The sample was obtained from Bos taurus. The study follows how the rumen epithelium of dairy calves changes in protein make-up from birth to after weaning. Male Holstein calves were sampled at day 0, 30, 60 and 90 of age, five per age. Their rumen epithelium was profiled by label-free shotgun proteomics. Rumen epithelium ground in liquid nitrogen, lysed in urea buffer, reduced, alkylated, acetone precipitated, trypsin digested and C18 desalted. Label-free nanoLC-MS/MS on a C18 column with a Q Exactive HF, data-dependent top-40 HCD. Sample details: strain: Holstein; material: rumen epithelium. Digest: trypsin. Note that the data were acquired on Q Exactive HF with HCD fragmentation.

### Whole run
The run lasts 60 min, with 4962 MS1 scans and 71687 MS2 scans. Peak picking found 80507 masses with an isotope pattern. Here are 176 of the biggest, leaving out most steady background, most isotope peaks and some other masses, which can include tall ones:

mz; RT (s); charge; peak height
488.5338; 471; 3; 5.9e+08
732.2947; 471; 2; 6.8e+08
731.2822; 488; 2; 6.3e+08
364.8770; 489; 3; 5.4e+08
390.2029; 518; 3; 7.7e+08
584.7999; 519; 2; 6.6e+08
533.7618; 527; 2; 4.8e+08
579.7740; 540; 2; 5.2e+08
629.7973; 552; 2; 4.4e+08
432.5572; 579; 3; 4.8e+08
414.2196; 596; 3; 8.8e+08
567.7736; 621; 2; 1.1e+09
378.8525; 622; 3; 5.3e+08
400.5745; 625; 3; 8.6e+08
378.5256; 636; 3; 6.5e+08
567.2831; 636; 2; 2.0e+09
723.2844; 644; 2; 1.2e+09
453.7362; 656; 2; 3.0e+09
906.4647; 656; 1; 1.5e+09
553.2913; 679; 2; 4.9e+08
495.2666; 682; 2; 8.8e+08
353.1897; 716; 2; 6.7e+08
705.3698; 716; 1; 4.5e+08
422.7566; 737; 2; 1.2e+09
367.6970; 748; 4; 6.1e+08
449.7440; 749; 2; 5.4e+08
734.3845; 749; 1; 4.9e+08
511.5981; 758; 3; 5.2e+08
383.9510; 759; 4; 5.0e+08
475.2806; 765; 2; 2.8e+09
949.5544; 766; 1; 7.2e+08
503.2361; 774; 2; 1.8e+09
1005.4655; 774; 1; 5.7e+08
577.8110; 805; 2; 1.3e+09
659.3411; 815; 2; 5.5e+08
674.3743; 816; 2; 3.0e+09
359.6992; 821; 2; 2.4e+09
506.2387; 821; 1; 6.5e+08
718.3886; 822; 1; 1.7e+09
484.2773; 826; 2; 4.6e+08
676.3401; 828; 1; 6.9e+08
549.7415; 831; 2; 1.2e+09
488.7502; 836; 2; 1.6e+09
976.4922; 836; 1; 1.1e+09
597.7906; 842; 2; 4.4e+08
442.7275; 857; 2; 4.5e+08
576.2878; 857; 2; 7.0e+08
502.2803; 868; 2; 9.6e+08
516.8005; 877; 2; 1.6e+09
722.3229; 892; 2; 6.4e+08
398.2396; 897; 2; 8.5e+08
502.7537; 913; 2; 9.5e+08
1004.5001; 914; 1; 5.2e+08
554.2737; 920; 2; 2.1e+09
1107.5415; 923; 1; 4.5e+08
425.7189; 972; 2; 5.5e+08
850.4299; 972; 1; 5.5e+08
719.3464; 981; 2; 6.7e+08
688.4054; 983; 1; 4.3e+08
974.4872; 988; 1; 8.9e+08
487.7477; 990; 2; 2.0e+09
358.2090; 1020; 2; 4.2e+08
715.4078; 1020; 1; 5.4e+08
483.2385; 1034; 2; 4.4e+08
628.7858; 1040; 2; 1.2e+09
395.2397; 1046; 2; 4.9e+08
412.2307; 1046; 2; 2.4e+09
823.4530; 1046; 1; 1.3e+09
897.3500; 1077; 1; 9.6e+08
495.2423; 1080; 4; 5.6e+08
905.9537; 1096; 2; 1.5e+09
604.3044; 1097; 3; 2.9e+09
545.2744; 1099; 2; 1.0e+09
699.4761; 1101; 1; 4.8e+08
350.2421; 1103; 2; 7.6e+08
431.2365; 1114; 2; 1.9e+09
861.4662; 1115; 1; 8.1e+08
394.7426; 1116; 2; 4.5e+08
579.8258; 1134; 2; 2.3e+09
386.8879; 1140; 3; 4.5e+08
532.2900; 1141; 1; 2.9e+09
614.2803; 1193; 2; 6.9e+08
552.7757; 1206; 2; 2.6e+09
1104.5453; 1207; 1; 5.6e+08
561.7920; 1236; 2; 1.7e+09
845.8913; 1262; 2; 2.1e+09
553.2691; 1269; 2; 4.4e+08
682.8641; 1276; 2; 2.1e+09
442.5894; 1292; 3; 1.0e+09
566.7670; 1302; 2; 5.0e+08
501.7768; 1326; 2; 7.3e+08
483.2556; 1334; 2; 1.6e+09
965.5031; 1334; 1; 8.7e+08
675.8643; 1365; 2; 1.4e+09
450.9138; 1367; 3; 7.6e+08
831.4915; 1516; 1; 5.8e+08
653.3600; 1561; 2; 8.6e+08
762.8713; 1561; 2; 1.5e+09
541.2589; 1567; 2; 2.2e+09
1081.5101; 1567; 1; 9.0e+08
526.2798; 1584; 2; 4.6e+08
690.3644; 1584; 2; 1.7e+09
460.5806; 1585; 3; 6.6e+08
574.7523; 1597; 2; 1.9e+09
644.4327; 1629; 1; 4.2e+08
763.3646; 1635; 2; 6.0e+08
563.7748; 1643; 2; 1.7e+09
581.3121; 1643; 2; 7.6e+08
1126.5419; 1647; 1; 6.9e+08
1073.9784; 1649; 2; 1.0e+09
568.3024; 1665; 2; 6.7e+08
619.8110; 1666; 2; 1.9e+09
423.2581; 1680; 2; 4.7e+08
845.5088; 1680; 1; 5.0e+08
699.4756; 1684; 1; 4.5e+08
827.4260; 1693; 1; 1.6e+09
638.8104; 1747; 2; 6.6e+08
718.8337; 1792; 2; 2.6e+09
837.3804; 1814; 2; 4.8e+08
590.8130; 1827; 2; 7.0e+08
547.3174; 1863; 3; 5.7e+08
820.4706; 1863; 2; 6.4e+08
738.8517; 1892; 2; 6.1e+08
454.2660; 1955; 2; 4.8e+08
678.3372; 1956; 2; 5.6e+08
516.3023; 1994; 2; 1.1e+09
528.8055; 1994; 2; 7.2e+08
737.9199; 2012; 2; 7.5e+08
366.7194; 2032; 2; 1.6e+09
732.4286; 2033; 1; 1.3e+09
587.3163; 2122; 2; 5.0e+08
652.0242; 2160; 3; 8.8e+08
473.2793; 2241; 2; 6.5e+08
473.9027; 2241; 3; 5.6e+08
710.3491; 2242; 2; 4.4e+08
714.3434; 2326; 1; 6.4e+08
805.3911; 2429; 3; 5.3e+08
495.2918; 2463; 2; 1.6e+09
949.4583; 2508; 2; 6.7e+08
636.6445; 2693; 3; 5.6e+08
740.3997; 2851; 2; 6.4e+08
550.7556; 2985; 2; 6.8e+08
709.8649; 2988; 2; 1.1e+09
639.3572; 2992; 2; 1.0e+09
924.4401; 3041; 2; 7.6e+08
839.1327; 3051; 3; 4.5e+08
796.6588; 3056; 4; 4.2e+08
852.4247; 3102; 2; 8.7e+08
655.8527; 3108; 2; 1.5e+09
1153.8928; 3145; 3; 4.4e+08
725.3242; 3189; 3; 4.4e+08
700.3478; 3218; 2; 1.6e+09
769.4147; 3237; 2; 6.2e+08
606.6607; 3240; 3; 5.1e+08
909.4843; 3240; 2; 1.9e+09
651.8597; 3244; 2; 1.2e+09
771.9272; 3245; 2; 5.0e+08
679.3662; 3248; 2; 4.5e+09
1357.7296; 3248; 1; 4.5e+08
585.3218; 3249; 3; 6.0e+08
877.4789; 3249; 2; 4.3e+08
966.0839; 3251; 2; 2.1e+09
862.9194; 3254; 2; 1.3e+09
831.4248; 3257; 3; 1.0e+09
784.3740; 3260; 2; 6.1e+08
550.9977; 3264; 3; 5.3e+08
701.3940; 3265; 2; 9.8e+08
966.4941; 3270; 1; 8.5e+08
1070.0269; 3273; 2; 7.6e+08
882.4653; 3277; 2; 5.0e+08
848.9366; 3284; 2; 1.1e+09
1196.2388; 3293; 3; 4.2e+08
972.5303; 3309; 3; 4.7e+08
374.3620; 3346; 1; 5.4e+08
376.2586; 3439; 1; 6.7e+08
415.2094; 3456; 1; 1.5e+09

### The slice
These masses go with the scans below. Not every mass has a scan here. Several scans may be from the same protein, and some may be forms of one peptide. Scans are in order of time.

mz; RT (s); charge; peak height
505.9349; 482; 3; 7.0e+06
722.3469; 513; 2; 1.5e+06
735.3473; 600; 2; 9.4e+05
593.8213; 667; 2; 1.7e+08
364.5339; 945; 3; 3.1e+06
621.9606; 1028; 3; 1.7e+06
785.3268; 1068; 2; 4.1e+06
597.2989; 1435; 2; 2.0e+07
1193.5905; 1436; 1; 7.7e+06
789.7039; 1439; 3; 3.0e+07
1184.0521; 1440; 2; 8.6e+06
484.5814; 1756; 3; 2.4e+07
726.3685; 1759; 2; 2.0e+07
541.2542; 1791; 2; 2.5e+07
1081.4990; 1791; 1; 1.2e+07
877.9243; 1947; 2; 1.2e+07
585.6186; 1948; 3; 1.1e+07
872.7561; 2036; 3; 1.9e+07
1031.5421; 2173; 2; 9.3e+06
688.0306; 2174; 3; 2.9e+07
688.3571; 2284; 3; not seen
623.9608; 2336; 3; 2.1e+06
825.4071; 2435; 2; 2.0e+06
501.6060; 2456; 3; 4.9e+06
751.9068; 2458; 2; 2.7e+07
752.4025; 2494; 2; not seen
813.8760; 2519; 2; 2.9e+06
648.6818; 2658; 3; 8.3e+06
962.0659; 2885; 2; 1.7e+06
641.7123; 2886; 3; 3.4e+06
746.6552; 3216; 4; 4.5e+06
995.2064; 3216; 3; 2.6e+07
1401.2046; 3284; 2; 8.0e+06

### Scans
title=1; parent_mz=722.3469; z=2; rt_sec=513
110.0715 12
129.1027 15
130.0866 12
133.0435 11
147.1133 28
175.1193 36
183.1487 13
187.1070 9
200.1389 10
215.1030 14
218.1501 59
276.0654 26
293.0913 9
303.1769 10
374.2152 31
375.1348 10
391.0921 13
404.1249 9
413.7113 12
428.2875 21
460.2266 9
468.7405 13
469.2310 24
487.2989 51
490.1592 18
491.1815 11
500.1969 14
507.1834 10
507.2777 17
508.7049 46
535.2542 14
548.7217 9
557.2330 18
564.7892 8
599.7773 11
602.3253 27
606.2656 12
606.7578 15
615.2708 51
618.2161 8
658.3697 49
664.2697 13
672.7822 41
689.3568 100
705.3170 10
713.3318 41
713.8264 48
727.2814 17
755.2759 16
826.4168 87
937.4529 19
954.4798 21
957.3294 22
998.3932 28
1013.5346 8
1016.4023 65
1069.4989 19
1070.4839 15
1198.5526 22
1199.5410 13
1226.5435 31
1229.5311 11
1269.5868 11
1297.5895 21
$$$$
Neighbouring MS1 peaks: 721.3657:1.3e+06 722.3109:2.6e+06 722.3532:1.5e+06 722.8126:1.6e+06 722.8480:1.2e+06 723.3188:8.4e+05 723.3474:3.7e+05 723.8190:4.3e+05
Proposed peptide: EGEDNSNRNPIAK
Probability: 98%
Protein: Desmoglein 3 (DSG3, E1BM91)
Labelled peaks: 129.10 (y(1)-H2O); 130.09 (y(1)-NH3); 147.11 (y(1)); 200.14 (y(2)-H2O); 218.15 (y(2)); 428.29 (y(4)); 500.20 (b(9)-NH3^2+); 507.28 (y(9)^2+); 508.70 (b(9)^2+); 548.72 (b(10)-NH3^2+); 557.23 (b(10)^2+); 564.79 (y(10)^2+); 713.33 (p-H2O^2+); 713.83 (p-NH3^2+); 998.39 (b(9)-H2O); 1016.40 (b(9)); 1198.55 (a(11)); 1226.54 (b(11)); 1269.59 (a(12)); 1297.59 (b(12))
Looks chimeric with: VDC(+57.02)DQHSDIAQR/2 at m/z 722.31, with 175.12 (y(1)); 215.10 (b(2)); 303.18 (y(2)); 374.22 (y(3)); 375.13 (b(3)); 487.30 (y(4)); 490.16 (b(4)); 602.33 (y(5)); 618.22 (b(5)); 689.36 (y(6)); 755.28 (b(6)); 826.42 (y(7)); 954.48 (y(8)); 1069.50 (y(9)); 1229.53 (y(10))

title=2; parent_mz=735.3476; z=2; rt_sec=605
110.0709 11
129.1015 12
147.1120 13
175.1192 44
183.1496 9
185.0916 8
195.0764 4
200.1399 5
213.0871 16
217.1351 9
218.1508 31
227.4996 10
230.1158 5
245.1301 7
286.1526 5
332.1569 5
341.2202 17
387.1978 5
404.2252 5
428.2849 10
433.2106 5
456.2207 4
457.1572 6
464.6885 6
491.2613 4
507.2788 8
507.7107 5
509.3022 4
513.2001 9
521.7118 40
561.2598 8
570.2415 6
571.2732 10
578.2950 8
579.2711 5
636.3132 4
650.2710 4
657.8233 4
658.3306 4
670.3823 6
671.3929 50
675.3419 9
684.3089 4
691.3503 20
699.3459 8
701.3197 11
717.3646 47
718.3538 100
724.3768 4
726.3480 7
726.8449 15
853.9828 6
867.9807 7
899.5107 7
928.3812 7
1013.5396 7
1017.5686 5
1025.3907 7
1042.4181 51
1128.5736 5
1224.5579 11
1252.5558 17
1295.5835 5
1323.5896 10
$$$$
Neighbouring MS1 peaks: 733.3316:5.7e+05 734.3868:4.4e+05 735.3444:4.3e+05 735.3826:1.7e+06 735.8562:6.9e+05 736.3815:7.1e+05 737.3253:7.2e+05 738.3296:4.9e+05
Relative to scan 1, the neutral mass is about 26.00 Da heavier. Recurring here: scan 1's y(1), y(2), y(4) and y(9)^2+. Shifted by that mass, divided by the ion's charge: that scan's b(9) to 1042.42, b(9)^2+ to 521.71, b(10)^2+ to 570.24, b(11) to 1252.56, b(12) to 1323.59.
Proposed peptide: (+26.02)-EGEDNSNRNPIAK
Probability: 75%
Protein: Desmoglein 3 (DSG3, E1BM91), if the peptide is right
Labelled peaks: 129.10 (y(1)-H2O); 147.11 (y(1)); 185.09 (a(2)); 195.08 (b(2)-H2O); 200.14 (y(2)-H2O); 213.09 (b(2)); 218.15 (y(2)); 428.28 (y(4)); 457.16 (b(4)); 464.69 (b(8)^2+); 507.28 (y(9)^2+); 513.20 (b(9)-NH3^2+); 521.71 (b(9)^2+); 570.24 (b(10)^2+); 657.82 (y(12)^2+); 658.33 (y(12)^2+ M+1); 726.35 (p-H2O^2+); 726.84 (p-NH3^2+); 899.51 (y(8)); 928.38 (b(8)); 1013.54 (y(9)); 1025.39 (b(9)-NH3); 1042.42 (b(9)); 1128.57 (y(10)); 1224.56 (a(11)); 1252.56 (b(11)); 1323.59 (b(12))

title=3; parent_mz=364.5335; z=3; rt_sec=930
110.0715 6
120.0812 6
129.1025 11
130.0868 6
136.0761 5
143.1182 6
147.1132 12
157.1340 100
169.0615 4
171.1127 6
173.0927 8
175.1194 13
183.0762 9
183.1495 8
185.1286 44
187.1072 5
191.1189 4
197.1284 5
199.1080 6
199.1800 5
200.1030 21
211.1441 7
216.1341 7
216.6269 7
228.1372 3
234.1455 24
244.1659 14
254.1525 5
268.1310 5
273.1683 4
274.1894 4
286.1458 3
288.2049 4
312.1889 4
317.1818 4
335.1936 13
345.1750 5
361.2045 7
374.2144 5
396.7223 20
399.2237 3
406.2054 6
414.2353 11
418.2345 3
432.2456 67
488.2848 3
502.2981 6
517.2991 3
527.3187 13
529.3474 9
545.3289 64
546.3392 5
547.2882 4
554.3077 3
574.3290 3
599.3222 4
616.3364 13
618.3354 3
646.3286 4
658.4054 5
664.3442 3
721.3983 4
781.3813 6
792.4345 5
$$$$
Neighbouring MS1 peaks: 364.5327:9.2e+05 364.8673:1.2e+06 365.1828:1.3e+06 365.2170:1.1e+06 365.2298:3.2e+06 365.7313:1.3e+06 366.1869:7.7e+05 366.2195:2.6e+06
Proposed peptide: EGIAFRPSSK
Probability: 90%
Protein: Desmoglein 3 (DSG3, E1BM91)
Labelled peaks: 120.08 (immonium F); 129.10 (y(1)-H2O); 130.09 (y(1)-NH3); 147.11 (y(1)); 169.06 (b(2)-H2O); 216.13 (y(2)-H2O); 234.15 (y(2)); 361.20 (y(6)^2+); 396.72 (y(7)^2+); 418.23 (y(4)); 574.33 (y(5)); 721.40 (y(6)); 792.43 (y(7))

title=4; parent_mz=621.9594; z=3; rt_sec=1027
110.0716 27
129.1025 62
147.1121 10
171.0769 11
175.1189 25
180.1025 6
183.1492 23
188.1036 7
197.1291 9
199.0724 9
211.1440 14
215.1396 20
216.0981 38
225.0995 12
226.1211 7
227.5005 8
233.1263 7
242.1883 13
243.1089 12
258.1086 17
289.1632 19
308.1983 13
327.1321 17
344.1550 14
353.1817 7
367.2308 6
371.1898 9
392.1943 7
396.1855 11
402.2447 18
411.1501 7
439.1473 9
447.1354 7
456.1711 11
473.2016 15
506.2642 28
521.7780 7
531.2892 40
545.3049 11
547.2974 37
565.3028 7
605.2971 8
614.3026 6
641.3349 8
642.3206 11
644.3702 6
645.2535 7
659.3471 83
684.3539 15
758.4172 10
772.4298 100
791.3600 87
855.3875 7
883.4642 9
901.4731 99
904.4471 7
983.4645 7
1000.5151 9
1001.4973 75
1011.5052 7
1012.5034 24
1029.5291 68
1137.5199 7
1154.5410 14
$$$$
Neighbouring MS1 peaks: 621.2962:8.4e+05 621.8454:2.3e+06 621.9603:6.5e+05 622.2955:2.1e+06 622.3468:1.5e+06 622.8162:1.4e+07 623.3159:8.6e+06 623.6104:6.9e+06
Proposed peptide: HSTGGTNKDFGEGAINMK
Probability: 60%
Protein: Desmoglein 3 (DSG3, E1BM91), if the peptide is right
Labelled peaks: 110.07 (immonium H); 129.10 (y(1)-H2O); 147.11 (y(1)); 225.10 (b(2)); 392.19 (y(3)); 605.30 (y(11)^2+); 855.39 (y(17)-NH3^2+)

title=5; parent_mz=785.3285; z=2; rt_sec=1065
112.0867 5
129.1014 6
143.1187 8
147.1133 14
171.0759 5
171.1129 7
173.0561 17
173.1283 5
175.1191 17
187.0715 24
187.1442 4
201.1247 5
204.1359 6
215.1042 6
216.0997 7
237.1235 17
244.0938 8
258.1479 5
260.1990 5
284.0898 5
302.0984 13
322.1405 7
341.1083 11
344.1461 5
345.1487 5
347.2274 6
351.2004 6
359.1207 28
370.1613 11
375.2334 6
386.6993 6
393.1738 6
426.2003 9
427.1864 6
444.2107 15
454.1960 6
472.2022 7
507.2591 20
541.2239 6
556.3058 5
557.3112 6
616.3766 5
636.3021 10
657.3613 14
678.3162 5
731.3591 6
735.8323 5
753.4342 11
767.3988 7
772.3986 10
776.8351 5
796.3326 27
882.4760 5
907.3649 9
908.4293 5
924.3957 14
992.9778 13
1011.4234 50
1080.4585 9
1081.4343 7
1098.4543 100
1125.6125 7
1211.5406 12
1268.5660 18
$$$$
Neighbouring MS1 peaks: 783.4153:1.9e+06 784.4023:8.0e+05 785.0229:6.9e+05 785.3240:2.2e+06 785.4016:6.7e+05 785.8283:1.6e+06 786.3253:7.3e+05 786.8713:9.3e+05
Proposed peptide: DGEGLSSQC(+57.02)EC(+57.02)SIK
Probability: 99%
Protein: Desmoglein 3 (DSG3, E1BM91)
Labelled peaks: 129.10 (y(1)-H2O); 143.12 (internal-GL-CO); 147.11 (y(1)); 171.11 (internal-GL); 173.06 (b(2)); 173.13 (internal-LS-CO); 187.07 (internal-GE); 201.12 (internal-LS); 216.10 (internal-SQ); 244.09 (internal-GEG); 260.20 (y(2)); 284.09 (b(3)-H2O); 302.10 (b(3)); 341.11 (b(4)-H2O); 347.23 (y(3)); 359.12 (b(4)); 444.21 (a(5)); 454.20 (b(5)-H2O); 472.20 (b(5)); 507.26 (y(4)); 541.22 (b(6)-H2O); 636.30 (y(5)); 796.33 (y(6)); 907.36 (y(7)-NH3); 924.40 (y(7)); 1011.42 (y(8)); 1080.46 (y(9)-H2O); 1081.43 (y(9)-NH3); 1098.45 (y(9)); 1211.54 (y(10)); 1268.57 (y(11))

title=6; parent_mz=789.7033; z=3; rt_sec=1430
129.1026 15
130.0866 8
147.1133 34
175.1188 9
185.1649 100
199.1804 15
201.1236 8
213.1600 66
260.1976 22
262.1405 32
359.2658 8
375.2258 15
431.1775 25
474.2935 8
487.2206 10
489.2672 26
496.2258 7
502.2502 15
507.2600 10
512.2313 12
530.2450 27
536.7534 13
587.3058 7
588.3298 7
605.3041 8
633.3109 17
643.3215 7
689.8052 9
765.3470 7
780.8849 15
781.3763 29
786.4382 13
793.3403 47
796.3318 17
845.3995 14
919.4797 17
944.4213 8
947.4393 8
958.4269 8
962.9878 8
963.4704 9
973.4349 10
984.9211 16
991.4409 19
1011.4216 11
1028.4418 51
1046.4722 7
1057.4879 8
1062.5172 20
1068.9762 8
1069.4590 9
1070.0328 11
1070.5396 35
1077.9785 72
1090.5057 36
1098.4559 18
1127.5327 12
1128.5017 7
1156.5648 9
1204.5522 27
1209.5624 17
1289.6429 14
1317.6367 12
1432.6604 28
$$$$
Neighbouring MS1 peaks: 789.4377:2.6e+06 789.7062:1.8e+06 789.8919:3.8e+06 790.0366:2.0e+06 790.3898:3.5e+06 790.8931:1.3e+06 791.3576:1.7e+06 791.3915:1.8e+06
Compared with scan 5, this peptide measures about 797.45 Da heavier. Shared peaks include scan 5's y(1), y(2), y(4), y(6), y(8) and y(9). Moved by the same mass: that scan's b(4) to 1156.56 (b(12) here).
Proposed peptide: LVVSGADRDGEGLSSQC(+57.02)EC(+57.02)SIK
Probability: 90%
Protein: Desmoglein 3 (DSG3, E1BM91)
Labelled peaks: 129.10 (y(1)-H2O); 130.09 (y(1)-NH3); 147.11 (y(1)); 185.16 (a(2)); 213.16 (b(2)); 260.20 (y(2)); 507.26 (y(4)); 796.33 (y(6)); 984.92 (y(18)^2+); 1011.42 (y(8)); 1028.44 (y(19)^2+); 1068.98 (y(20)-H2O^2+); 1069.46 (y(20)-NH3^2+); 1077.98 (y(20)^2+); 1098.46 (y(9)); 1156.56 (b(12))
Looks chimeric with: RNQSFC(+57.02)PTVNLDK/2 at m/z 789.89, with 262.14 (y(2)); 375.23 (y(3)); 489.27 (y(4)); 633.31 (b(5)); 786.44 (y(7)); 793.34 (b(6)); 991.44 (b(8)); 1090.51 (b(9)); 1204.55 (b(10)); 1317.64 (b(11)); 1432.66 (b(12))

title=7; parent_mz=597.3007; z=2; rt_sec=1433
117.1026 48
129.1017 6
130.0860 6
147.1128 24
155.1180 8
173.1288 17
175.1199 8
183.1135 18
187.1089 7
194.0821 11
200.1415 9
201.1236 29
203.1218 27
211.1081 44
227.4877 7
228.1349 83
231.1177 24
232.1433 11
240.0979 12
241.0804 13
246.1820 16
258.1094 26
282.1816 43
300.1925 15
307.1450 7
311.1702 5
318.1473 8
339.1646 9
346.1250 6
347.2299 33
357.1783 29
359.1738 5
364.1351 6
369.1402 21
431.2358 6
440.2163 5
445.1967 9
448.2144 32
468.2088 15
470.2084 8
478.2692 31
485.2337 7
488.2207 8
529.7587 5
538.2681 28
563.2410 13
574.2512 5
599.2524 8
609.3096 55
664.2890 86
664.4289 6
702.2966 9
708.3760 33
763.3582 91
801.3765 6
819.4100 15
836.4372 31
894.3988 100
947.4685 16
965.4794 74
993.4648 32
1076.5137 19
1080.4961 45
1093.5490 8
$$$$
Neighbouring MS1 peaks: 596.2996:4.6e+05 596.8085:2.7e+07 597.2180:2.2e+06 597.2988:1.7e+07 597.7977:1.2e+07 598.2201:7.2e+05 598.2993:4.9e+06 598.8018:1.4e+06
Proposed peptide: ISVMVTDSEGR
Probability: 90%
Protein: Desmoglein 3 (DSG3, E1BM91)
Labelled peaks: 173.13 (a(2)); 175.12 (y(1)); 183.11 (b(2)-H2O); 201.12 (b(2)); 232.14 (y(2)); 282.18 (b(3)-H2O); 300.19 (b(3)); 318.15 (internal-SVM); 431.24 (b(4)); 448.21 (y(4)); 563.24 (y(5)); 664.29 (y(6)); 763.36 (y(7)); 894.40 (y(8)); 993.46 (y(9)); 1080.50 (y(10))
Looks chimeric with: VQEQVMMTVK/2 at m/z 596.81, with 147.11 (y(1)); 228.13 (b(2)); 246.18 (y(2)); 347.23 (y(3)); 357.18 (b(3)); 478.27 (y(4)); 485.23 (b(4)); 609.31 (y(5)); 708.38 (y(6)); 836.44 (y(7)); 965.48 (y(8))

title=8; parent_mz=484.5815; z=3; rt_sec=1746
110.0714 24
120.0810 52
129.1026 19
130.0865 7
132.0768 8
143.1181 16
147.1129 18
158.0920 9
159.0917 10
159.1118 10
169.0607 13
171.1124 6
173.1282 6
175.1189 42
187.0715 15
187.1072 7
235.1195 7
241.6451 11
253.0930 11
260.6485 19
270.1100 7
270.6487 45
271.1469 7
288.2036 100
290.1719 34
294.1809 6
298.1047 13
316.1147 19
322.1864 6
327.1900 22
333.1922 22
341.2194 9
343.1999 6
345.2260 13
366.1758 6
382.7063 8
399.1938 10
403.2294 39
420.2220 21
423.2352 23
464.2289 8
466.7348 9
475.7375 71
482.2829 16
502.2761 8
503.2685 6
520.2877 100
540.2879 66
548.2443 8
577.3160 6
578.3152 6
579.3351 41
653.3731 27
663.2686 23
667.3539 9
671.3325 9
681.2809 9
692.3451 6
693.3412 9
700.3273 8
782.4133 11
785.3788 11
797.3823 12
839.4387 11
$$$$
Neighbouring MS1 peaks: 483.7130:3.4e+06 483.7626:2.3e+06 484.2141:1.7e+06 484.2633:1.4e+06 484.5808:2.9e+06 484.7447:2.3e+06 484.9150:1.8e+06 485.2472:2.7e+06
Proposed peptide: VKDVNDNFPTFR
Probability: 99%
Protein: Desmoglein 3 (DSG3, E1BM91)
Labelled peaks: 120.08 (immonium F); 158.09 (y(1)-NH3); 175.12 (y(1)); 260.65 (y(4)^2+); 322.19 (y(2)); 343.20 (b(3)); 423.24 (y(3)); 466.73 (b(8)^2+); 502.28 (y(4)-H2O); 503.27 (y(4)-NH3); 520.29 (y(4)); 667.35 (y(5)); 671.33 (b(6)); 785.38 (b(7))

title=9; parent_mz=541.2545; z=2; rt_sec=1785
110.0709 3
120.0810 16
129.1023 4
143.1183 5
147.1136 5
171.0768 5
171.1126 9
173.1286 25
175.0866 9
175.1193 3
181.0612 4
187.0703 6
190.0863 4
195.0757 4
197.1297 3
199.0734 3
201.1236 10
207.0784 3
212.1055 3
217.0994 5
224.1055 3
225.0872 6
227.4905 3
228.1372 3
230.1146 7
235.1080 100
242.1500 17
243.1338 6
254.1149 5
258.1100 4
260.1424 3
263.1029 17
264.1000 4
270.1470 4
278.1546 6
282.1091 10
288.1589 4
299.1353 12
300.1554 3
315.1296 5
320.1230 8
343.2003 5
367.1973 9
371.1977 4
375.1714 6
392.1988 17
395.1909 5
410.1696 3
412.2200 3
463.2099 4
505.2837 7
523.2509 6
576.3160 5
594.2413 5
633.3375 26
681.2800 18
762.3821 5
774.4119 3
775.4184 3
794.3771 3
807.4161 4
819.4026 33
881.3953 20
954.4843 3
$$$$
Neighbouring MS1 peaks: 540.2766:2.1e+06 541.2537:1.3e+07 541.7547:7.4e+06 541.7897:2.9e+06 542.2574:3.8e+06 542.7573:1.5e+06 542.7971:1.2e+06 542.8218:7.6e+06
Proposed peptide: DFGEGAINMK
Probability: 99%
Protein: Desmoglein 3 (DSG3, E1BM91)
Labelled peaks: 120.08 (immonium F); 129.10 (y(1)-H2O); 147.11 (y(1)); 187.07 (internal-GE); 235.11 (a(2)); 242.15 (internal-GAI); 258.11 (internal-EGA); 260.14 (y(2)-H2O); 263.10 (b(2)); 278.15 (y(2)); 315.13 (internal-GEGA); 320.12 (b(3)); 375.17 (y(3)-NH3); 392.20 (y(3)); 505.28 (y(4)); 576.32 (y(5)); 633.34 (y(6)); 762.38 (y(7)); 819.40 (y(8))

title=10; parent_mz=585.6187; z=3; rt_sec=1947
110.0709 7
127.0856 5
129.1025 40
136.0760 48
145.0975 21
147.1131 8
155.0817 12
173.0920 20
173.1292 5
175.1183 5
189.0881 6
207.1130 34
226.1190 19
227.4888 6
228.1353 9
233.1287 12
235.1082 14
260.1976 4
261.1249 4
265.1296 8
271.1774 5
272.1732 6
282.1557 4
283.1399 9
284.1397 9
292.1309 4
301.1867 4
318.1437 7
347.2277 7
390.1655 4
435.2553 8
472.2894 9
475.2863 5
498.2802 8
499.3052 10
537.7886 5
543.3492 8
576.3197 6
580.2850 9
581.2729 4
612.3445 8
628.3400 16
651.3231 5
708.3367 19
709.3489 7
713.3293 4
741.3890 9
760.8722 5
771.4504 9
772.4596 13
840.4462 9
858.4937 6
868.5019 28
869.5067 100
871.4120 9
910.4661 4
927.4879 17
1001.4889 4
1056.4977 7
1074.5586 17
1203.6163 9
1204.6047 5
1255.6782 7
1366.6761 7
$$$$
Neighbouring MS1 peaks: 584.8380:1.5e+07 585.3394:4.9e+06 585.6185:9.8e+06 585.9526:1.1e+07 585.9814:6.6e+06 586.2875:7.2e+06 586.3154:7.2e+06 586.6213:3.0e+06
Proposed peptide: YAGPYEFSVEHQSLK
Probability: 99%
Protein: Desmoglein 3 (DSG3, E1BM91)
Labelled peaks: 110.07 (immonium H); 129.10 (y(1)-H2O); 136.08 (immonium Y); 147.11 (y(1)); 207.11 (a(2)); 226.12 (internal-AGP); 235.11 (b(2)); 260.20 (y(2)); 292.13 (b(3)); 318.14 (internal-GPY); 347.23 (y(3)); 390.17 (internal-PYE); 475.29 (y(4)); 537.79 (y(9)^2+); 612.34 (y(5)); 741.39 (y(6)); 760.87 (y(13)^2+); 840.45 (y(7)); 910.47 (y(8)-NH3); 927.49 (y(8)); 1074.56 (y(9)); 1203.62 (y(10)); 1366.68 (y(11))

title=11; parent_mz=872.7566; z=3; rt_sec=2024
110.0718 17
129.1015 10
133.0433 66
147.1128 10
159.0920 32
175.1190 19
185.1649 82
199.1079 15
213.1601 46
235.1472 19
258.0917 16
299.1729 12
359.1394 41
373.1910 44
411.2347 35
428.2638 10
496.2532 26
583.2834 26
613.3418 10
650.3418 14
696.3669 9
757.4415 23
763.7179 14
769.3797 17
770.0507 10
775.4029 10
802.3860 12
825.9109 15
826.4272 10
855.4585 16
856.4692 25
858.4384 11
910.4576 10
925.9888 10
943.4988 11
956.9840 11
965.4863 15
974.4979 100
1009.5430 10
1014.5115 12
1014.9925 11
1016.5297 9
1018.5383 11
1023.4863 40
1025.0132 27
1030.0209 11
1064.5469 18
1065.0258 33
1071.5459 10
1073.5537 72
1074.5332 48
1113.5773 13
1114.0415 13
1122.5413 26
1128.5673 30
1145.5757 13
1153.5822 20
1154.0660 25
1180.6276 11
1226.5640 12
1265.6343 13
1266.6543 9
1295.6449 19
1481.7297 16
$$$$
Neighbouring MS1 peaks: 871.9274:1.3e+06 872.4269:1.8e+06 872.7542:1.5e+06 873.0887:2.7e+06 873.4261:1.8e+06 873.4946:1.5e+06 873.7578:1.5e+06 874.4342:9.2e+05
Proposed peptide: VIC(+57.02)PTPSITGNLHGPTELRGS(+79.97)DSK
Probability: 50%
Alternatives: VIC(+57.02)PTPSITGNLHGPTELRGSDS(+79.97)K, probability 30%
Protein: Desmoglein 3 (DSG3, E1BM91), if the peptide is right
Labelled peaks (best match): 110.07 (immonium H); 129.10 (y(1)-H2O); 133.04 (immonium C(cam)); 147.11 (y(1)); 185.16 (a(2)); 199.11 (internal-PT); 213.16 (b(2)); 258.09 (internal-C(+57.02)P); 359.14 (internal-C(+57.02)PT); 373.19 (b(3)); 825.91 (y(16)-H3PO4^2+); 974.50 (y(9)-H3PO4); 1023.49 (y(19)^2+); 1025.01 (y(20)-H3PO4^2+); 1071.55 (y(10)-H3PO4); 1073.55 (y(21)-H3PO4^2+); 1122.54 (y(21)^2+); 1128.57 (y(11)-H3PO4); 1265.63 (y(12)-H3PO4)

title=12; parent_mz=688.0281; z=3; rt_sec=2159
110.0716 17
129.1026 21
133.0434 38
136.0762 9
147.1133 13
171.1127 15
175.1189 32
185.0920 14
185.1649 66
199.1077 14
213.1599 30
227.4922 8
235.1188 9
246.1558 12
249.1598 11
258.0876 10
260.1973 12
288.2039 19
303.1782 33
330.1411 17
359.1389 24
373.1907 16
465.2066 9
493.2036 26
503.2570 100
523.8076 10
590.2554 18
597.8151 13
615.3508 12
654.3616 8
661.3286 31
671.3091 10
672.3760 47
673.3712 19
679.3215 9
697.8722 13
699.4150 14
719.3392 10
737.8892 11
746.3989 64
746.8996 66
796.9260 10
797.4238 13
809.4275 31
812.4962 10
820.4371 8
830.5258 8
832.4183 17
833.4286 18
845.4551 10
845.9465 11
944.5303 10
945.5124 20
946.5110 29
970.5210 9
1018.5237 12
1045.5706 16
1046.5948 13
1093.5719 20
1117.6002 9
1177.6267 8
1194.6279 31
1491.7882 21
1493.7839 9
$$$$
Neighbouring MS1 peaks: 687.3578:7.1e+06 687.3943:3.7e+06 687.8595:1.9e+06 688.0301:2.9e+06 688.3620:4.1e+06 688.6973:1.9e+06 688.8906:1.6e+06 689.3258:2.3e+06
Proposed peptide: VIC(+57.02)PTPSITGNLHGPTELR
Probability: 99%
Protein: Desmoglein 3 (DSG3, E1BM91)
Labelled peaks: 110.07 (immonium H); 133.04 (immonium C(cam)); 175.12 (y(1)); 185.16 (a(2)); 213.16 (b(2)); 288.20 (y(2)); 359.14 (internal-C(+57.02)PT); 373.19 (b(3)); 597.82 (y(11)^2+); 615.35 (y(5)); 654.36 (y(12)^2+); 672.38 (y(6)); 697.87 (y(13)^2+); 737.89 (y(14)-NH3^2+); 746.40 (y(14)^2+); 746.90 (y(14)^2+ M+1); 796.93 (y(15)^2+); 797.42 (y(15)^2+ M+1); 809.43 (y(7)); 845.46 (y(16)^2+); 1093.57 (y(10)); 1194.63 (y(11)); 1491.79 (y(14))

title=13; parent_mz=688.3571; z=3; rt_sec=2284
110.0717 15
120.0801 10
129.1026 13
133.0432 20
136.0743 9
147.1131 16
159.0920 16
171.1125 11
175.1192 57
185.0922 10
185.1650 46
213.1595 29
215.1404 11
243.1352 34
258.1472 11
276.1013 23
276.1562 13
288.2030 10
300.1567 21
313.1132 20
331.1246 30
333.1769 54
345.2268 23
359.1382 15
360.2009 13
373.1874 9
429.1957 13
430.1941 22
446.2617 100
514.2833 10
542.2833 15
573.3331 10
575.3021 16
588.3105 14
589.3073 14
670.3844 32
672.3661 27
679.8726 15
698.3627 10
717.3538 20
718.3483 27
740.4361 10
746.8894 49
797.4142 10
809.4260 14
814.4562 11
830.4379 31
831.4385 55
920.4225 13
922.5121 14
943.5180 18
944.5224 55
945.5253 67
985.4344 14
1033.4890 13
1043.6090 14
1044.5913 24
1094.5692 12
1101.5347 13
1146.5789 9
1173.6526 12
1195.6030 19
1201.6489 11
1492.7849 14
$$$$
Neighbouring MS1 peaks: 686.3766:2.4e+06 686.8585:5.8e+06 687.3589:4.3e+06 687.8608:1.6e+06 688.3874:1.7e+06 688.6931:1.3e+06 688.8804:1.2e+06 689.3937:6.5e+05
Against scan 12, this peptide measures about 0.99 Da heavier. Shared peaks include scan 12's b(2), b(3), y(1), y(2), y(6) and y(7). Shifted by that mass, divided by the ion's charge: scan 12's y(10) to 1094.57, y(11) to 1195.60, y(13)^2+ to 698.36, y(14) to 1492.78, y(14)^2+ to 746.89.
Proposed peptide: VIC(+57.02)PTPSITGN(+0.98)LHGPTELR
Probability: 95%
Protein: Desmoglein 3 (DSG3, E1BM91)
Labelled peaks: 110.07 (immonium H); 133.04 (immonium C(cam)); 175.12 (y(1)); 185.17 (a(2)); 213.16 (b(2)); 288.20 (y(2)); 359.14 (internal-C(+57.02)PT); 373.19 (b(3)); 589.31 (y(11)-H2O^2+); 672.37 (y(6)); 698.36 (y(13)^2+); 746.89 (y(14)^2+); 797.41 (y(15)^2+); 809.43 (y(7)); 922.51 (y(8)); 1094.57 (y(10)); 1195.60 (y(11)); 1492.78 (y(14))

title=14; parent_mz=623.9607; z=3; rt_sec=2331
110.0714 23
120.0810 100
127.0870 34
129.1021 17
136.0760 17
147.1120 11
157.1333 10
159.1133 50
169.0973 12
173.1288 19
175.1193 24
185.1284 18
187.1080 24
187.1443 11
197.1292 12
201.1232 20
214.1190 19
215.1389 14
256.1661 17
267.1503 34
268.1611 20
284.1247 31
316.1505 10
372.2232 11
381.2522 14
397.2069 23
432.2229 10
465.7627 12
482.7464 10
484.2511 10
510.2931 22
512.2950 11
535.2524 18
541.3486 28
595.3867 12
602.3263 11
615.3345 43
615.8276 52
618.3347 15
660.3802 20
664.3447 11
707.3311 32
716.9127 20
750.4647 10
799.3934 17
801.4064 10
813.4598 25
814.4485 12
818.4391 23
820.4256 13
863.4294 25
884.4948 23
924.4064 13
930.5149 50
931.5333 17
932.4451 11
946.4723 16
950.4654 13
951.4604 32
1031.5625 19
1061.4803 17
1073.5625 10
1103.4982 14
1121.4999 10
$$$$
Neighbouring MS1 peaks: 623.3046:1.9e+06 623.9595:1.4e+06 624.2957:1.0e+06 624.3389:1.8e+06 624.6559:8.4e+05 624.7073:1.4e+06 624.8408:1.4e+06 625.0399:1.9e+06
Proposed peptide: DKYAGPYEFSVEHQSL
Probability: 75%
Protein: Desmoglein 3 (DSG3, E1BM91), if the peptide is right
Labelled peaks: 110.07 (immonium H); 120.08 (immonium F); 136.08 (immonium Y); 201.12 (y(2)-H2O); 484.25 (y(4)); 535.25 (b(5)); 799.39 (y(7)); 924.41 (b(8)); 946.47 (y(8))

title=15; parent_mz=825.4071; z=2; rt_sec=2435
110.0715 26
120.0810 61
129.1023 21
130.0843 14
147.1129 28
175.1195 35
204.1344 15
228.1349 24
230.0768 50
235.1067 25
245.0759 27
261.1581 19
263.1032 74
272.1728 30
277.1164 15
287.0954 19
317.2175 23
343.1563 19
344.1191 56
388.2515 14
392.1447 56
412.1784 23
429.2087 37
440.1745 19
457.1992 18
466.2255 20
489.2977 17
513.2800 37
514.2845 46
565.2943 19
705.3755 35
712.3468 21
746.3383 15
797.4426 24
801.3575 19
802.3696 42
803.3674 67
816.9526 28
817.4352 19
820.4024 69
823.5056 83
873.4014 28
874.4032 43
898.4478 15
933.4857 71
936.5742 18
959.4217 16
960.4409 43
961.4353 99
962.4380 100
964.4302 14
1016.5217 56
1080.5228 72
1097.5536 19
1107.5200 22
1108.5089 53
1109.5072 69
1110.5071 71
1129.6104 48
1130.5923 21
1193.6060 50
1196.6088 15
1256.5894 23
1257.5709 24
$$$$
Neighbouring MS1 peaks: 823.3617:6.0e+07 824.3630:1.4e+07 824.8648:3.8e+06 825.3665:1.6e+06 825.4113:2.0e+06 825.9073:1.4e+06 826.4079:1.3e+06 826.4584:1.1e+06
Proposed peptide: NDGGLLM(+15.99)IDSETAGIK
Probability: 99%
Protein: Desmoglein 3 (DSG3, E1BM91)
Labelled peaks: 129.10 (y(1)-H2O); 130.08 (y(1)-NH3); 147.11 (y(1)); 228.13 (internal-GGL); 230.08 (b(2)); 287.10 (b(3)); 317.22 (y(3)); 344.12 (b(4)); 388.25 (y(4)); 429.21 (a(5)); 440.17 (b(5)-NH3); 457.20 (b(5)); 489.30 (y(5)); 705.38 (y(7)); 803.37 (y(8)-NH3); 820.40 (y(8)); 933.49 (y(9)); 1016.52 (y(10)-CH4SO); 1080.52 (y(10)); 1129.61 (y(11)-CH4SO); 1193.61 (y(11))

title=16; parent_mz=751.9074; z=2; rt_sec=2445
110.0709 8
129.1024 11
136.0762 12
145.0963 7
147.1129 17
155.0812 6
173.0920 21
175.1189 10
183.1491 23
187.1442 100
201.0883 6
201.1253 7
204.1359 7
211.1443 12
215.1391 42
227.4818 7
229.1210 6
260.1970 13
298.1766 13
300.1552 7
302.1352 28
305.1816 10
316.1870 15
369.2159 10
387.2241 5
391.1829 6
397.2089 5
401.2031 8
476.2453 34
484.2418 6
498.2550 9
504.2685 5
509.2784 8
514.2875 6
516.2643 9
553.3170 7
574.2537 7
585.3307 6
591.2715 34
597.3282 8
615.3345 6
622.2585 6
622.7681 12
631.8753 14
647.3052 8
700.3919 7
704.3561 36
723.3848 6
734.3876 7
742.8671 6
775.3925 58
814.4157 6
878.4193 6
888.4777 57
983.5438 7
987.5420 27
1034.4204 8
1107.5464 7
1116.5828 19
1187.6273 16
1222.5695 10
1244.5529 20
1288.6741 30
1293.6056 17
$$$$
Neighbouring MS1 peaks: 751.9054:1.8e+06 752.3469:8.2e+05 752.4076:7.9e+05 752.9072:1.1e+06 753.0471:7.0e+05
Proposed peptide: TITAEVLAIDGNTGK
Probability: 99%
Protein: Desmoglein 3 (DSG3, E1BM91)
Labelled peaks: 129.10 (y(1)-H2O); 145.10 (internal-TA-CO); 147.11 (y(1)); 155.08 (internal-TA-H2O); 173.09 (internal-TA); 187.14 (a(2)); 201.09 (internal-AE); 204.14 (y(2)); 215.14 (b(2)); 298.18 (b(3)-H2O); 300.16 (internal-AEV); 302.14 (internal-TAE); 305.18 (y(3)); 316.19 (b(3)); 369.22 (b(4)-H2O); 387.22 (b(4)); 401.20 (internal-TAEV); 476.25 (y(5)); 498.26 (b(5)-H2O); 516.26 (b(5)); 591.27 (y(6)); 597.33 (b(6)-H2O); 615.33 (b(6)); 704.36 (y(7)); 775.39 (y(8)); 888.48 (y(9)); 987.54 (y(10)); 1116.58 (y(11)); 1187.63 (y(12)); 1288.67 (y(13))

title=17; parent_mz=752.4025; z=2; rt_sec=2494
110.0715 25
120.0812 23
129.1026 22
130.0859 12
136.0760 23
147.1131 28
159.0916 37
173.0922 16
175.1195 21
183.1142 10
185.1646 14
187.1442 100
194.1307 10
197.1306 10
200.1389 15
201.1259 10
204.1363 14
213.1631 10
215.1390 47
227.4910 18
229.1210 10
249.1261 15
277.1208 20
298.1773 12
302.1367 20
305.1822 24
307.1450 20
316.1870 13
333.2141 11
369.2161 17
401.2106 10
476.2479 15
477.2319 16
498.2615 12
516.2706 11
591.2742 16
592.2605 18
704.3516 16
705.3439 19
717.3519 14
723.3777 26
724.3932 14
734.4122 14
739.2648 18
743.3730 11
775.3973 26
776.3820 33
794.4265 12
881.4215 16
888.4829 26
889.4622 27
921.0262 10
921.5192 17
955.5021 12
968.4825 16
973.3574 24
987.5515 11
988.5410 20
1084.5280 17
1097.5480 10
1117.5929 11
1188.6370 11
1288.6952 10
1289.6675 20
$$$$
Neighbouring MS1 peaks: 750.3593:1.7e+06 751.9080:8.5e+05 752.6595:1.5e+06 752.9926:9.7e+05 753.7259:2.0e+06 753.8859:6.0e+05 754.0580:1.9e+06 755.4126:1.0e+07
Against scan 16, this peptide measures about 0.99 Da heavier. Shared peaks include scan 16's b(2), b(3), b(5), y(1), y(2) and y(3). Shifted by that mass: scan 16's y(5) to 477.23, y(6) to 592.26, y(7) to 705.34, y(8) to 776.38, y(9) to 889.46.
Proposed peptide: TITAEVLAIDGN(+0.98)TGK
Probability: 95%
Protein: Desmoglein 3 (DSG3, E1BM91)
Labelled peaks: 129.10 (y(1)-H2O); 130.09 (y(1)-NH3); 147.11 (y(1)); 187.14 (a(2)); 197.13 (b(2)-H2O); 204.14 (y(2)); 215.14 (b(2)); 298.18 (b(3)-H2O); 302.14 (internal-TAE); 305.18 (y(3)); 316.19 (b(3)); 369.22 (b(4)-H2O); 477.23 (y(5)); 498.26 (b(5)-H2O); 516.27 (b(5)); 592.26 (y(6)); 705.34 (y(7)); 776.38 (y(8)); 889.46 (y(9)); 988.54 (y(10)); 1117.59 (y(11)); 1289.67 (y(13))

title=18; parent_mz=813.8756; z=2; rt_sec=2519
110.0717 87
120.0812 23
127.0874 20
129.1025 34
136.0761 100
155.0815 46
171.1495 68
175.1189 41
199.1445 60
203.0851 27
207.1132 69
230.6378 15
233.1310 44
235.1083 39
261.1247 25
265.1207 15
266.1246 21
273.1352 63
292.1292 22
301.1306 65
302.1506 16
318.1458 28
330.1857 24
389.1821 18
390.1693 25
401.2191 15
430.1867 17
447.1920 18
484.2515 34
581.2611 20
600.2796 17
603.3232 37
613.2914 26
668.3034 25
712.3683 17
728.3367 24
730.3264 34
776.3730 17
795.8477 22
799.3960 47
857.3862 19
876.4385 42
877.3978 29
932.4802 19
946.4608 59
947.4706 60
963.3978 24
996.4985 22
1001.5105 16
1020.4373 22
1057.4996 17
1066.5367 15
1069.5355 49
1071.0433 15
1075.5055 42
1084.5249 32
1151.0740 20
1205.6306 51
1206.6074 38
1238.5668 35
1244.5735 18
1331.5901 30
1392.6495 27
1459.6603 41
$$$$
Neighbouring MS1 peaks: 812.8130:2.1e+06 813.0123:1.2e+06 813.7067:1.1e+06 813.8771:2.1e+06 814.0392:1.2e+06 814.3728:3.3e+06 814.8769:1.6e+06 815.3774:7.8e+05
Against scan 10, the neutral mass is about 128.10 Da lighter. Recurring here: that scan's b(2) and b(3). Moved by the same mass: scan 10's y(5) to 484.25 (y(4) here), y(6) to 613.29 (y(5) here), y(8) to 799.40 (y(7) here), y(9) to 946.46 (y(8) here), y(10) to 1075.51 (y(9) here).
Proposed peptide: YAGPYEFSVEHQSL
Probability: 99%
Protein: Desmoglein 3 (DSG3, E1BM91)
Labelled peaks: 110.07 (immonium H); 120.08 (immonium F); 136.08 (immonium Y); 207.11 (a(2)); 235.11 (b(2)); 292.13 (b(3)); 318.15 (internal-GPY); 389.18 (b(4)); 390.17 (internal-PYE); 484.25 (y(4)); 613.29 (y(5)); 712.37 (y(6)); 799.40 (y(7)); 946.46 (y(8)); 947.47 (y(8) M+1); 1057.50 (y(9)-H2O); 1075.51 (y(9)); 1238.57 (y(10)); 1392.65 (y(12))

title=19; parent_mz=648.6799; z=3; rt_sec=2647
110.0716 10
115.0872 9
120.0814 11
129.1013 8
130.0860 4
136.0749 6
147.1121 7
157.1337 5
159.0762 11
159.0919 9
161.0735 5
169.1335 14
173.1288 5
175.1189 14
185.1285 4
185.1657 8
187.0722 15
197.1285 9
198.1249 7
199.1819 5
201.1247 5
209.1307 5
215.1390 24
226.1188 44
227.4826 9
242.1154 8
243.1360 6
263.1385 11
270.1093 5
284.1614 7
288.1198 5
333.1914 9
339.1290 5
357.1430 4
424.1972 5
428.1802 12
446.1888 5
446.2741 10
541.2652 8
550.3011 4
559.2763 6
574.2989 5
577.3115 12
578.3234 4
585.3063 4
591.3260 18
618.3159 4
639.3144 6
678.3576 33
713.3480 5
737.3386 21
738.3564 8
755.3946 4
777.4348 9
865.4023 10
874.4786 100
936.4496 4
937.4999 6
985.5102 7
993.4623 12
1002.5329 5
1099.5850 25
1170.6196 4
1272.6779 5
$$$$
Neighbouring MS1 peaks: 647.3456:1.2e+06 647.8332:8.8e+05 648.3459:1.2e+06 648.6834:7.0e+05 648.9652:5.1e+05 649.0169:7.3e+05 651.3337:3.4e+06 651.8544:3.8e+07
Proposed peptide: DATSALLTAPQPVSPGVYR isolated at M+1
Probability: 99%
Protein: Desmoglein 3 (DSG3, E1BM91)
Labelled peaks: 136.07 (immonium Y); 157.13 (internal-AL-CO); 159.08 (a(2)); 169.13 (internal-PV-CO); 175.12 (y(1)); 185.13 (internal-AL); 187.07 (b(2)); 197.13 (internal-PV); 198.12 (internal-PQ-CO); 215.14 (internal-LT); 226.12 (internal-PQ); 242.12 (internal-SPG); 263.14 (internal-VY); 270.11 (b(3)-H2O); 284.16 (internal-PVS); 288.12 (b(3)); 357.14 (b(4)-H2O); 428.18 (b(5)-H2O); 446.19 (b(5)); 541.27 (b(6)-H2O); 550.30 (y(10)^2+); 559.28 (b(6)); 574.30 (y(5)-NH3); 577.31 (y(11)-NH3^2+); 591.33 (y(5)); 678.36 (y(6)); 755.39 (b(8)-H2O); 777.43 (y(7)); 874.48 (y(8)); 985.51 (y(9)-NH3); 1002.53 (y(9)); 1099.59 (y(10)); 1170.62 (y(11))

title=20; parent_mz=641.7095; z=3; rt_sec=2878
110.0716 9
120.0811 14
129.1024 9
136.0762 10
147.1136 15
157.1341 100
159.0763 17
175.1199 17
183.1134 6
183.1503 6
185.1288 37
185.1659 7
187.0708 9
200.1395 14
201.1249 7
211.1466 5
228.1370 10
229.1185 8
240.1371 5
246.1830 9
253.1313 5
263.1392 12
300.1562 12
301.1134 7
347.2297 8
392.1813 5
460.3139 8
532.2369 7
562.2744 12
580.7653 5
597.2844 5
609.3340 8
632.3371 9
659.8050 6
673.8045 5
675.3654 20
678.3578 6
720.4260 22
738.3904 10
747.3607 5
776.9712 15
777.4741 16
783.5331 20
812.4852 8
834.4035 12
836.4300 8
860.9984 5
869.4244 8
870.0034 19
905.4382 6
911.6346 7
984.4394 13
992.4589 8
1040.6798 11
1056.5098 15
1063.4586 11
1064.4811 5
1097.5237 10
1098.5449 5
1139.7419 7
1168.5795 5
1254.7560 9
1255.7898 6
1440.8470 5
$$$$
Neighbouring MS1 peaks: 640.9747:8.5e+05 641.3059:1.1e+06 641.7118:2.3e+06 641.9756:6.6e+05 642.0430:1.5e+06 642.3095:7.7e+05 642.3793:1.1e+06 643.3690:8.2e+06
Proposed peptide: ALN(+0.98)ALGQDVEKPLILTVK
Probability: 99%
Protein: Desmoglein 3 (DSG3, E1BM91)
Labelled peaks: 129.10 (y(1)-H2O); 147.11 (y(1)); 157.13 (a(2)); 159.08 (internal-N(+0.98)A-CO); 183.11 (internal-TV-H2O); 183.15 (internal-PL-CO); 185.13 (b(2)); 187.07 (internal-N(+0.98)A); 201.12 (internal-TV); 211.15 (internal-PL); 229.12 (internal-LN(+0.98)); 246.18 (y(2)); 300.16 (b(3)); 301.11 (internal-GQD); 347.23 (y(3)); 460.31 (y(4)); 720.43 (y(13)^2+); 776.97 (y(14)^2+); 777.47 (y(14)^2+ M+1); 783.53 (y(7)); 812.49 (y(15)^2+); 861.00 (y(16)-H2O^2+); 870.00 (y(16)^2+); 911.63 (y(8)); 1040.68 (y(9)); 1139.74 (y(10)); 1254.76 (y(11))

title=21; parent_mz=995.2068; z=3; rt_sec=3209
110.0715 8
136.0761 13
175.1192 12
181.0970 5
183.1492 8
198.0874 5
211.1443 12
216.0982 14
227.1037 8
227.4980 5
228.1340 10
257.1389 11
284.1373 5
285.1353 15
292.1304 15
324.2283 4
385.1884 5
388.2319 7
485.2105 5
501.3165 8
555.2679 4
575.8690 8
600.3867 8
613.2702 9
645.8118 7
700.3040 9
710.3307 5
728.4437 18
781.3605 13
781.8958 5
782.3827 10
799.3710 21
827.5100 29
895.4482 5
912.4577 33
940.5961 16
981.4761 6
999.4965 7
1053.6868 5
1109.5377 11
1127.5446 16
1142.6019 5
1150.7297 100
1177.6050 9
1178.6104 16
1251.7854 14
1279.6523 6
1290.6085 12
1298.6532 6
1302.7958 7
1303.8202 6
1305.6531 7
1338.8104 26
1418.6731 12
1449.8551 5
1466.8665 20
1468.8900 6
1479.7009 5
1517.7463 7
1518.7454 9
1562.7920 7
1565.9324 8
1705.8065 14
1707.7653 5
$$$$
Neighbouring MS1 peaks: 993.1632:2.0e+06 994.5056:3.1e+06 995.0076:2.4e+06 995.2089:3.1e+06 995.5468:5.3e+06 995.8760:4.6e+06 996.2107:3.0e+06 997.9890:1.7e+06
Proposed peptide: AEFHQSVISQYQVQSTPLIVQVINVR
Probability: 99%
Protein: Desmoglein 3 (DSG3, E1BM91)
Labelled peaks: 110.07 (immonium H); 136.08 (immonium Y); 175.12 (y(1)); 183.15 (internal-PL-CO); 198.09 (internal-QS-H2O); 211.14 (internal-PL); 216.10 (internal-QS); 228.13 (internal-QV); 257.14 (internal-FH-CO); 285.14 (internal-FH); 292.13 (internal-QY); 324.23 (internal-PLI); 388.23 (y(3)); 485.21 (b(4)); 501.32 (y(4)); 555.27 (b(10)-H2O^2+); 575.87 (y(10)^2+); 600.39 (y(5)); 613.27 (b(5)); 645.81 (b(11)^2+); 700.30 (b(6)); 728.44 (y(6)); 781.36 (b(7)-H2O); 799.37 (b(7)); 827.51 (y(7)); 895.45 (b(8)-NH3); 912.46 (b(8)); 940.60 (y(8)); 981.48 (b(9)-H2O); 999.50 (b(9)); 1053.69 (y(9)); 1109.54 (b(10)-H2O); 1127.54 (b(10)); 1150.73 (y(10)); 1251.79 (y(11)); 1290.61 (b(11)); 1338.81 (y(12)); 1418.67 (b(12)); 1449.86 (y(13)-NH3); 1466.87 (y(13)); 1517.75 (b(13)); 1518.75 (b(13) M+1); 1565.93 (y(14))

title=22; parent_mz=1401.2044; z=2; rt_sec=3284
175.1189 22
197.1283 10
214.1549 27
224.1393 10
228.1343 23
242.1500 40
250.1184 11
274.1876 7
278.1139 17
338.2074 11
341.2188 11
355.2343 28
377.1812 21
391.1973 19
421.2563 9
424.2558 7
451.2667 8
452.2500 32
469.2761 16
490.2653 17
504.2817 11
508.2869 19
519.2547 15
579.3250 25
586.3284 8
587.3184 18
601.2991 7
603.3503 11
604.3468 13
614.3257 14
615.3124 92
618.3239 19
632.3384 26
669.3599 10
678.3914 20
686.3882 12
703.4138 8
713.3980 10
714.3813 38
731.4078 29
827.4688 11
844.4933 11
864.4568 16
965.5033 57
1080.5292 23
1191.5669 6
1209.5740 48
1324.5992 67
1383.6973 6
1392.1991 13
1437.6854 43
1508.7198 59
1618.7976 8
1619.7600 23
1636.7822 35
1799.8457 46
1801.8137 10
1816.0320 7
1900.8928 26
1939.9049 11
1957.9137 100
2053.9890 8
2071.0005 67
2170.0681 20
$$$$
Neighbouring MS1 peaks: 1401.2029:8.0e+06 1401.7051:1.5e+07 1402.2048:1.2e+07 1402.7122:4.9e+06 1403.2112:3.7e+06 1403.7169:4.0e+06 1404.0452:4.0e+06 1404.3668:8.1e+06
Proposed peptide: QLINYVLGTYQAIDEDTGEVASFVR
Probability: 99%
Protein: Desmoglein 3 (DSG3, E1BM91)
Labelled peaks: 175.12 (y(1)); 214.15 (a(2)); 224.14 (b(2)-H2O); 228.13 (internal-IN); 242.15 (b(2)); 250.12 (internal-NY-CO); 274.19 (y(2)); 278.11 (internal-NY); 338.21 (b(3)-NH3); 341.22 (internal-LIN); 355.23 (b(3)); 377.18 (internal-NYV); 391.20 (internal-INY); 421.26 (y(3)); 451.27 (b(4)-H2O); 452.25 (b(4)-NH3); 469.28 (b(4)); 490.27 (internal-INYV); 504.28 (internal-LINY); 508.29 (y(4)); 579.33 (y(5)); 604.35 (a(5)); 614.33 (b(5)-H2O); 615.31 (b(5)-NH3); 632.34 (b(5)); 678.39 (y(6)); 703.41 (a(6)); 713.40 (b(6)-H2O); 714.38 (b(6)-NH3); 731.41 (b(6)); 827.47 (b(7)-NH3); 844.49 (b(7)); 864.46 (y(8)); 965.50 (y(9)); 1080.53 (y(10)); 1191.57 (y(11)-H2O); 1209.57 (y(11)); 1324.60 (y(12)); 1392.20 (p-H2O^2+); 1437.69 (y(13)); 1508.72 (y(14)); 1619.76 (y(15)-NH3); 1636.78 (y(15)); 1799.85 (y(16)); 1900.89 (y(17)); 1939.90 (y(18)-H2O); 1957.91 (y(18)); 2071.00 (y(19)); 2170.07 (y(20))

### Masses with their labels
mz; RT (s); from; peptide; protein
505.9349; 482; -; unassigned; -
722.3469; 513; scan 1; EGEDNSNRNPIAK; DSG3
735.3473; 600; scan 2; (+26.02)-EGEDNSNRNPIAK (uncertain); DSG3, if the peptide is right
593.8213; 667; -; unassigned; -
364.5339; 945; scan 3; EGIAFRPSSK; DSG3
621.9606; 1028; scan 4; HSTGGTNKDFGEGAINMK (uncertain); DSG3, if the peptide is right
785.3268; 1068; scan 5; DGEGLSSQC(+57.02)EC(+57.02)SIK; DSG3
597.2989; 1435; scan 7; ISVMVTDSEGR; DSG3
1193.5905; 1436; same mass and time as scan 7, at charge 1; ISVMVTDSEGR; DSG3
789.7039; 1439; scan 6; LVVSGADRDGEGLSSQC(+57.02)EC(+57.02)SIK; DSG3
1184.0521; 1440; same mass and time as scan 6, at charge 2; LVVSGADRDGEGLSSQC(+57.02)EC(+57.02)SIK; DSG3
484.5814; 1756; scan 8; VKDVNDNFPTFR; DSG3
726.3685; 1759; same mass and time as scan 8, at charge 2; VKDVNDNFPTFR; DSG3
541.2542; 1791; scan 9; DFGEGAINMK; DSG3
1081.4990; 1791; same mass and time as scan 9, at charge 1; DFGEGAINMK; DSG3
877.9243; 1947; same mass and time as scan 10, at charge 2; YAGPYEFSVEHQSLK; DSG3
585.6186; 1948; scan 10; YAGPYEFSVEHQSLK; DSG3
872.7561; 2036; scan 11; VIC(+57.02)PTPSITGNLHGPTELRGS(+79.97)DSK (only a guess); DSG3, if the peptide is right
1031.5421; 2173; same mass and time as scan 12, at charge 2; VIC(+57.02)PTPSITGNLHGPTELR; DSG3
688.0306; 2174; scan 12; VIC(+57.02)PTPSITGNLHGPTELR; DSG3
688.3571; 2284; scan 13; VIC(+57.02)PTPSITGN(+0.98)LHGPTELR; DSG3
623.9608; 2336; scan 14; DKYAGPYEFSVEHQSL (uncertain); DSG3, if the peptide is right
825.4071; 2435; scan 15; NDGGLLM(+15.99)IDSETAGIK; DSG3
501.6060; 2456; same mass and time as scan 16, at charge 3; TITAEVLAIDGNTGK; DSG3
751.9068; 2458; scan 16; TITAEVLAIDGNTGK; DSG3
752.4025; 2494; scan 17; TITAEVLAIDGN(+0.98)TGK; DSG3
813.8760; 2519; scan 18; YAGPYEFSVEHQSL; DSG3
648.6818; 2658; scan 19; DATSALLTAPQPVSPGVYR isolated at M+1; DSG3
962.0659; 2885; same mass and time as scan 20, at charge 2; ALN(+0.98)ALGQDVEKPLILTVK; DSG3
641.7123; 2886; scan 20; ALN(+0.98)ALGQDVEKPLILTVK; DSG3
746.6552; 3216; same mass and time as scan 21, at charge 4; AEFHQSVISQYQVQSTPLIVQVINVR; DSG3
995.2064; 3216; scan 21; AEFHQSVISQYQVQSTPLIVQVINVR; DSG3
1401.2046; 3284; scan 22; QLINYVLGTYQAIDEDTGEVASFVR; DSG3

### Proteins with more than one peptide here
- Scans 1, 3, 5, 6, 7, 8, 9, 10, 12, 13, 15, 16, 17, 18, 19, 20, 21 and 22: 16 peptides of Desmoglein 3 (DSG3, E1BM91). These scans cover residues 59-71, 128-145, 234-267, 352-387, 399-423, 429-444, 460-474, 520-534, 545-574, 765-774 and 954-972 of its 988 residues. Scans 2, 4, 11 and 14 may belong here too.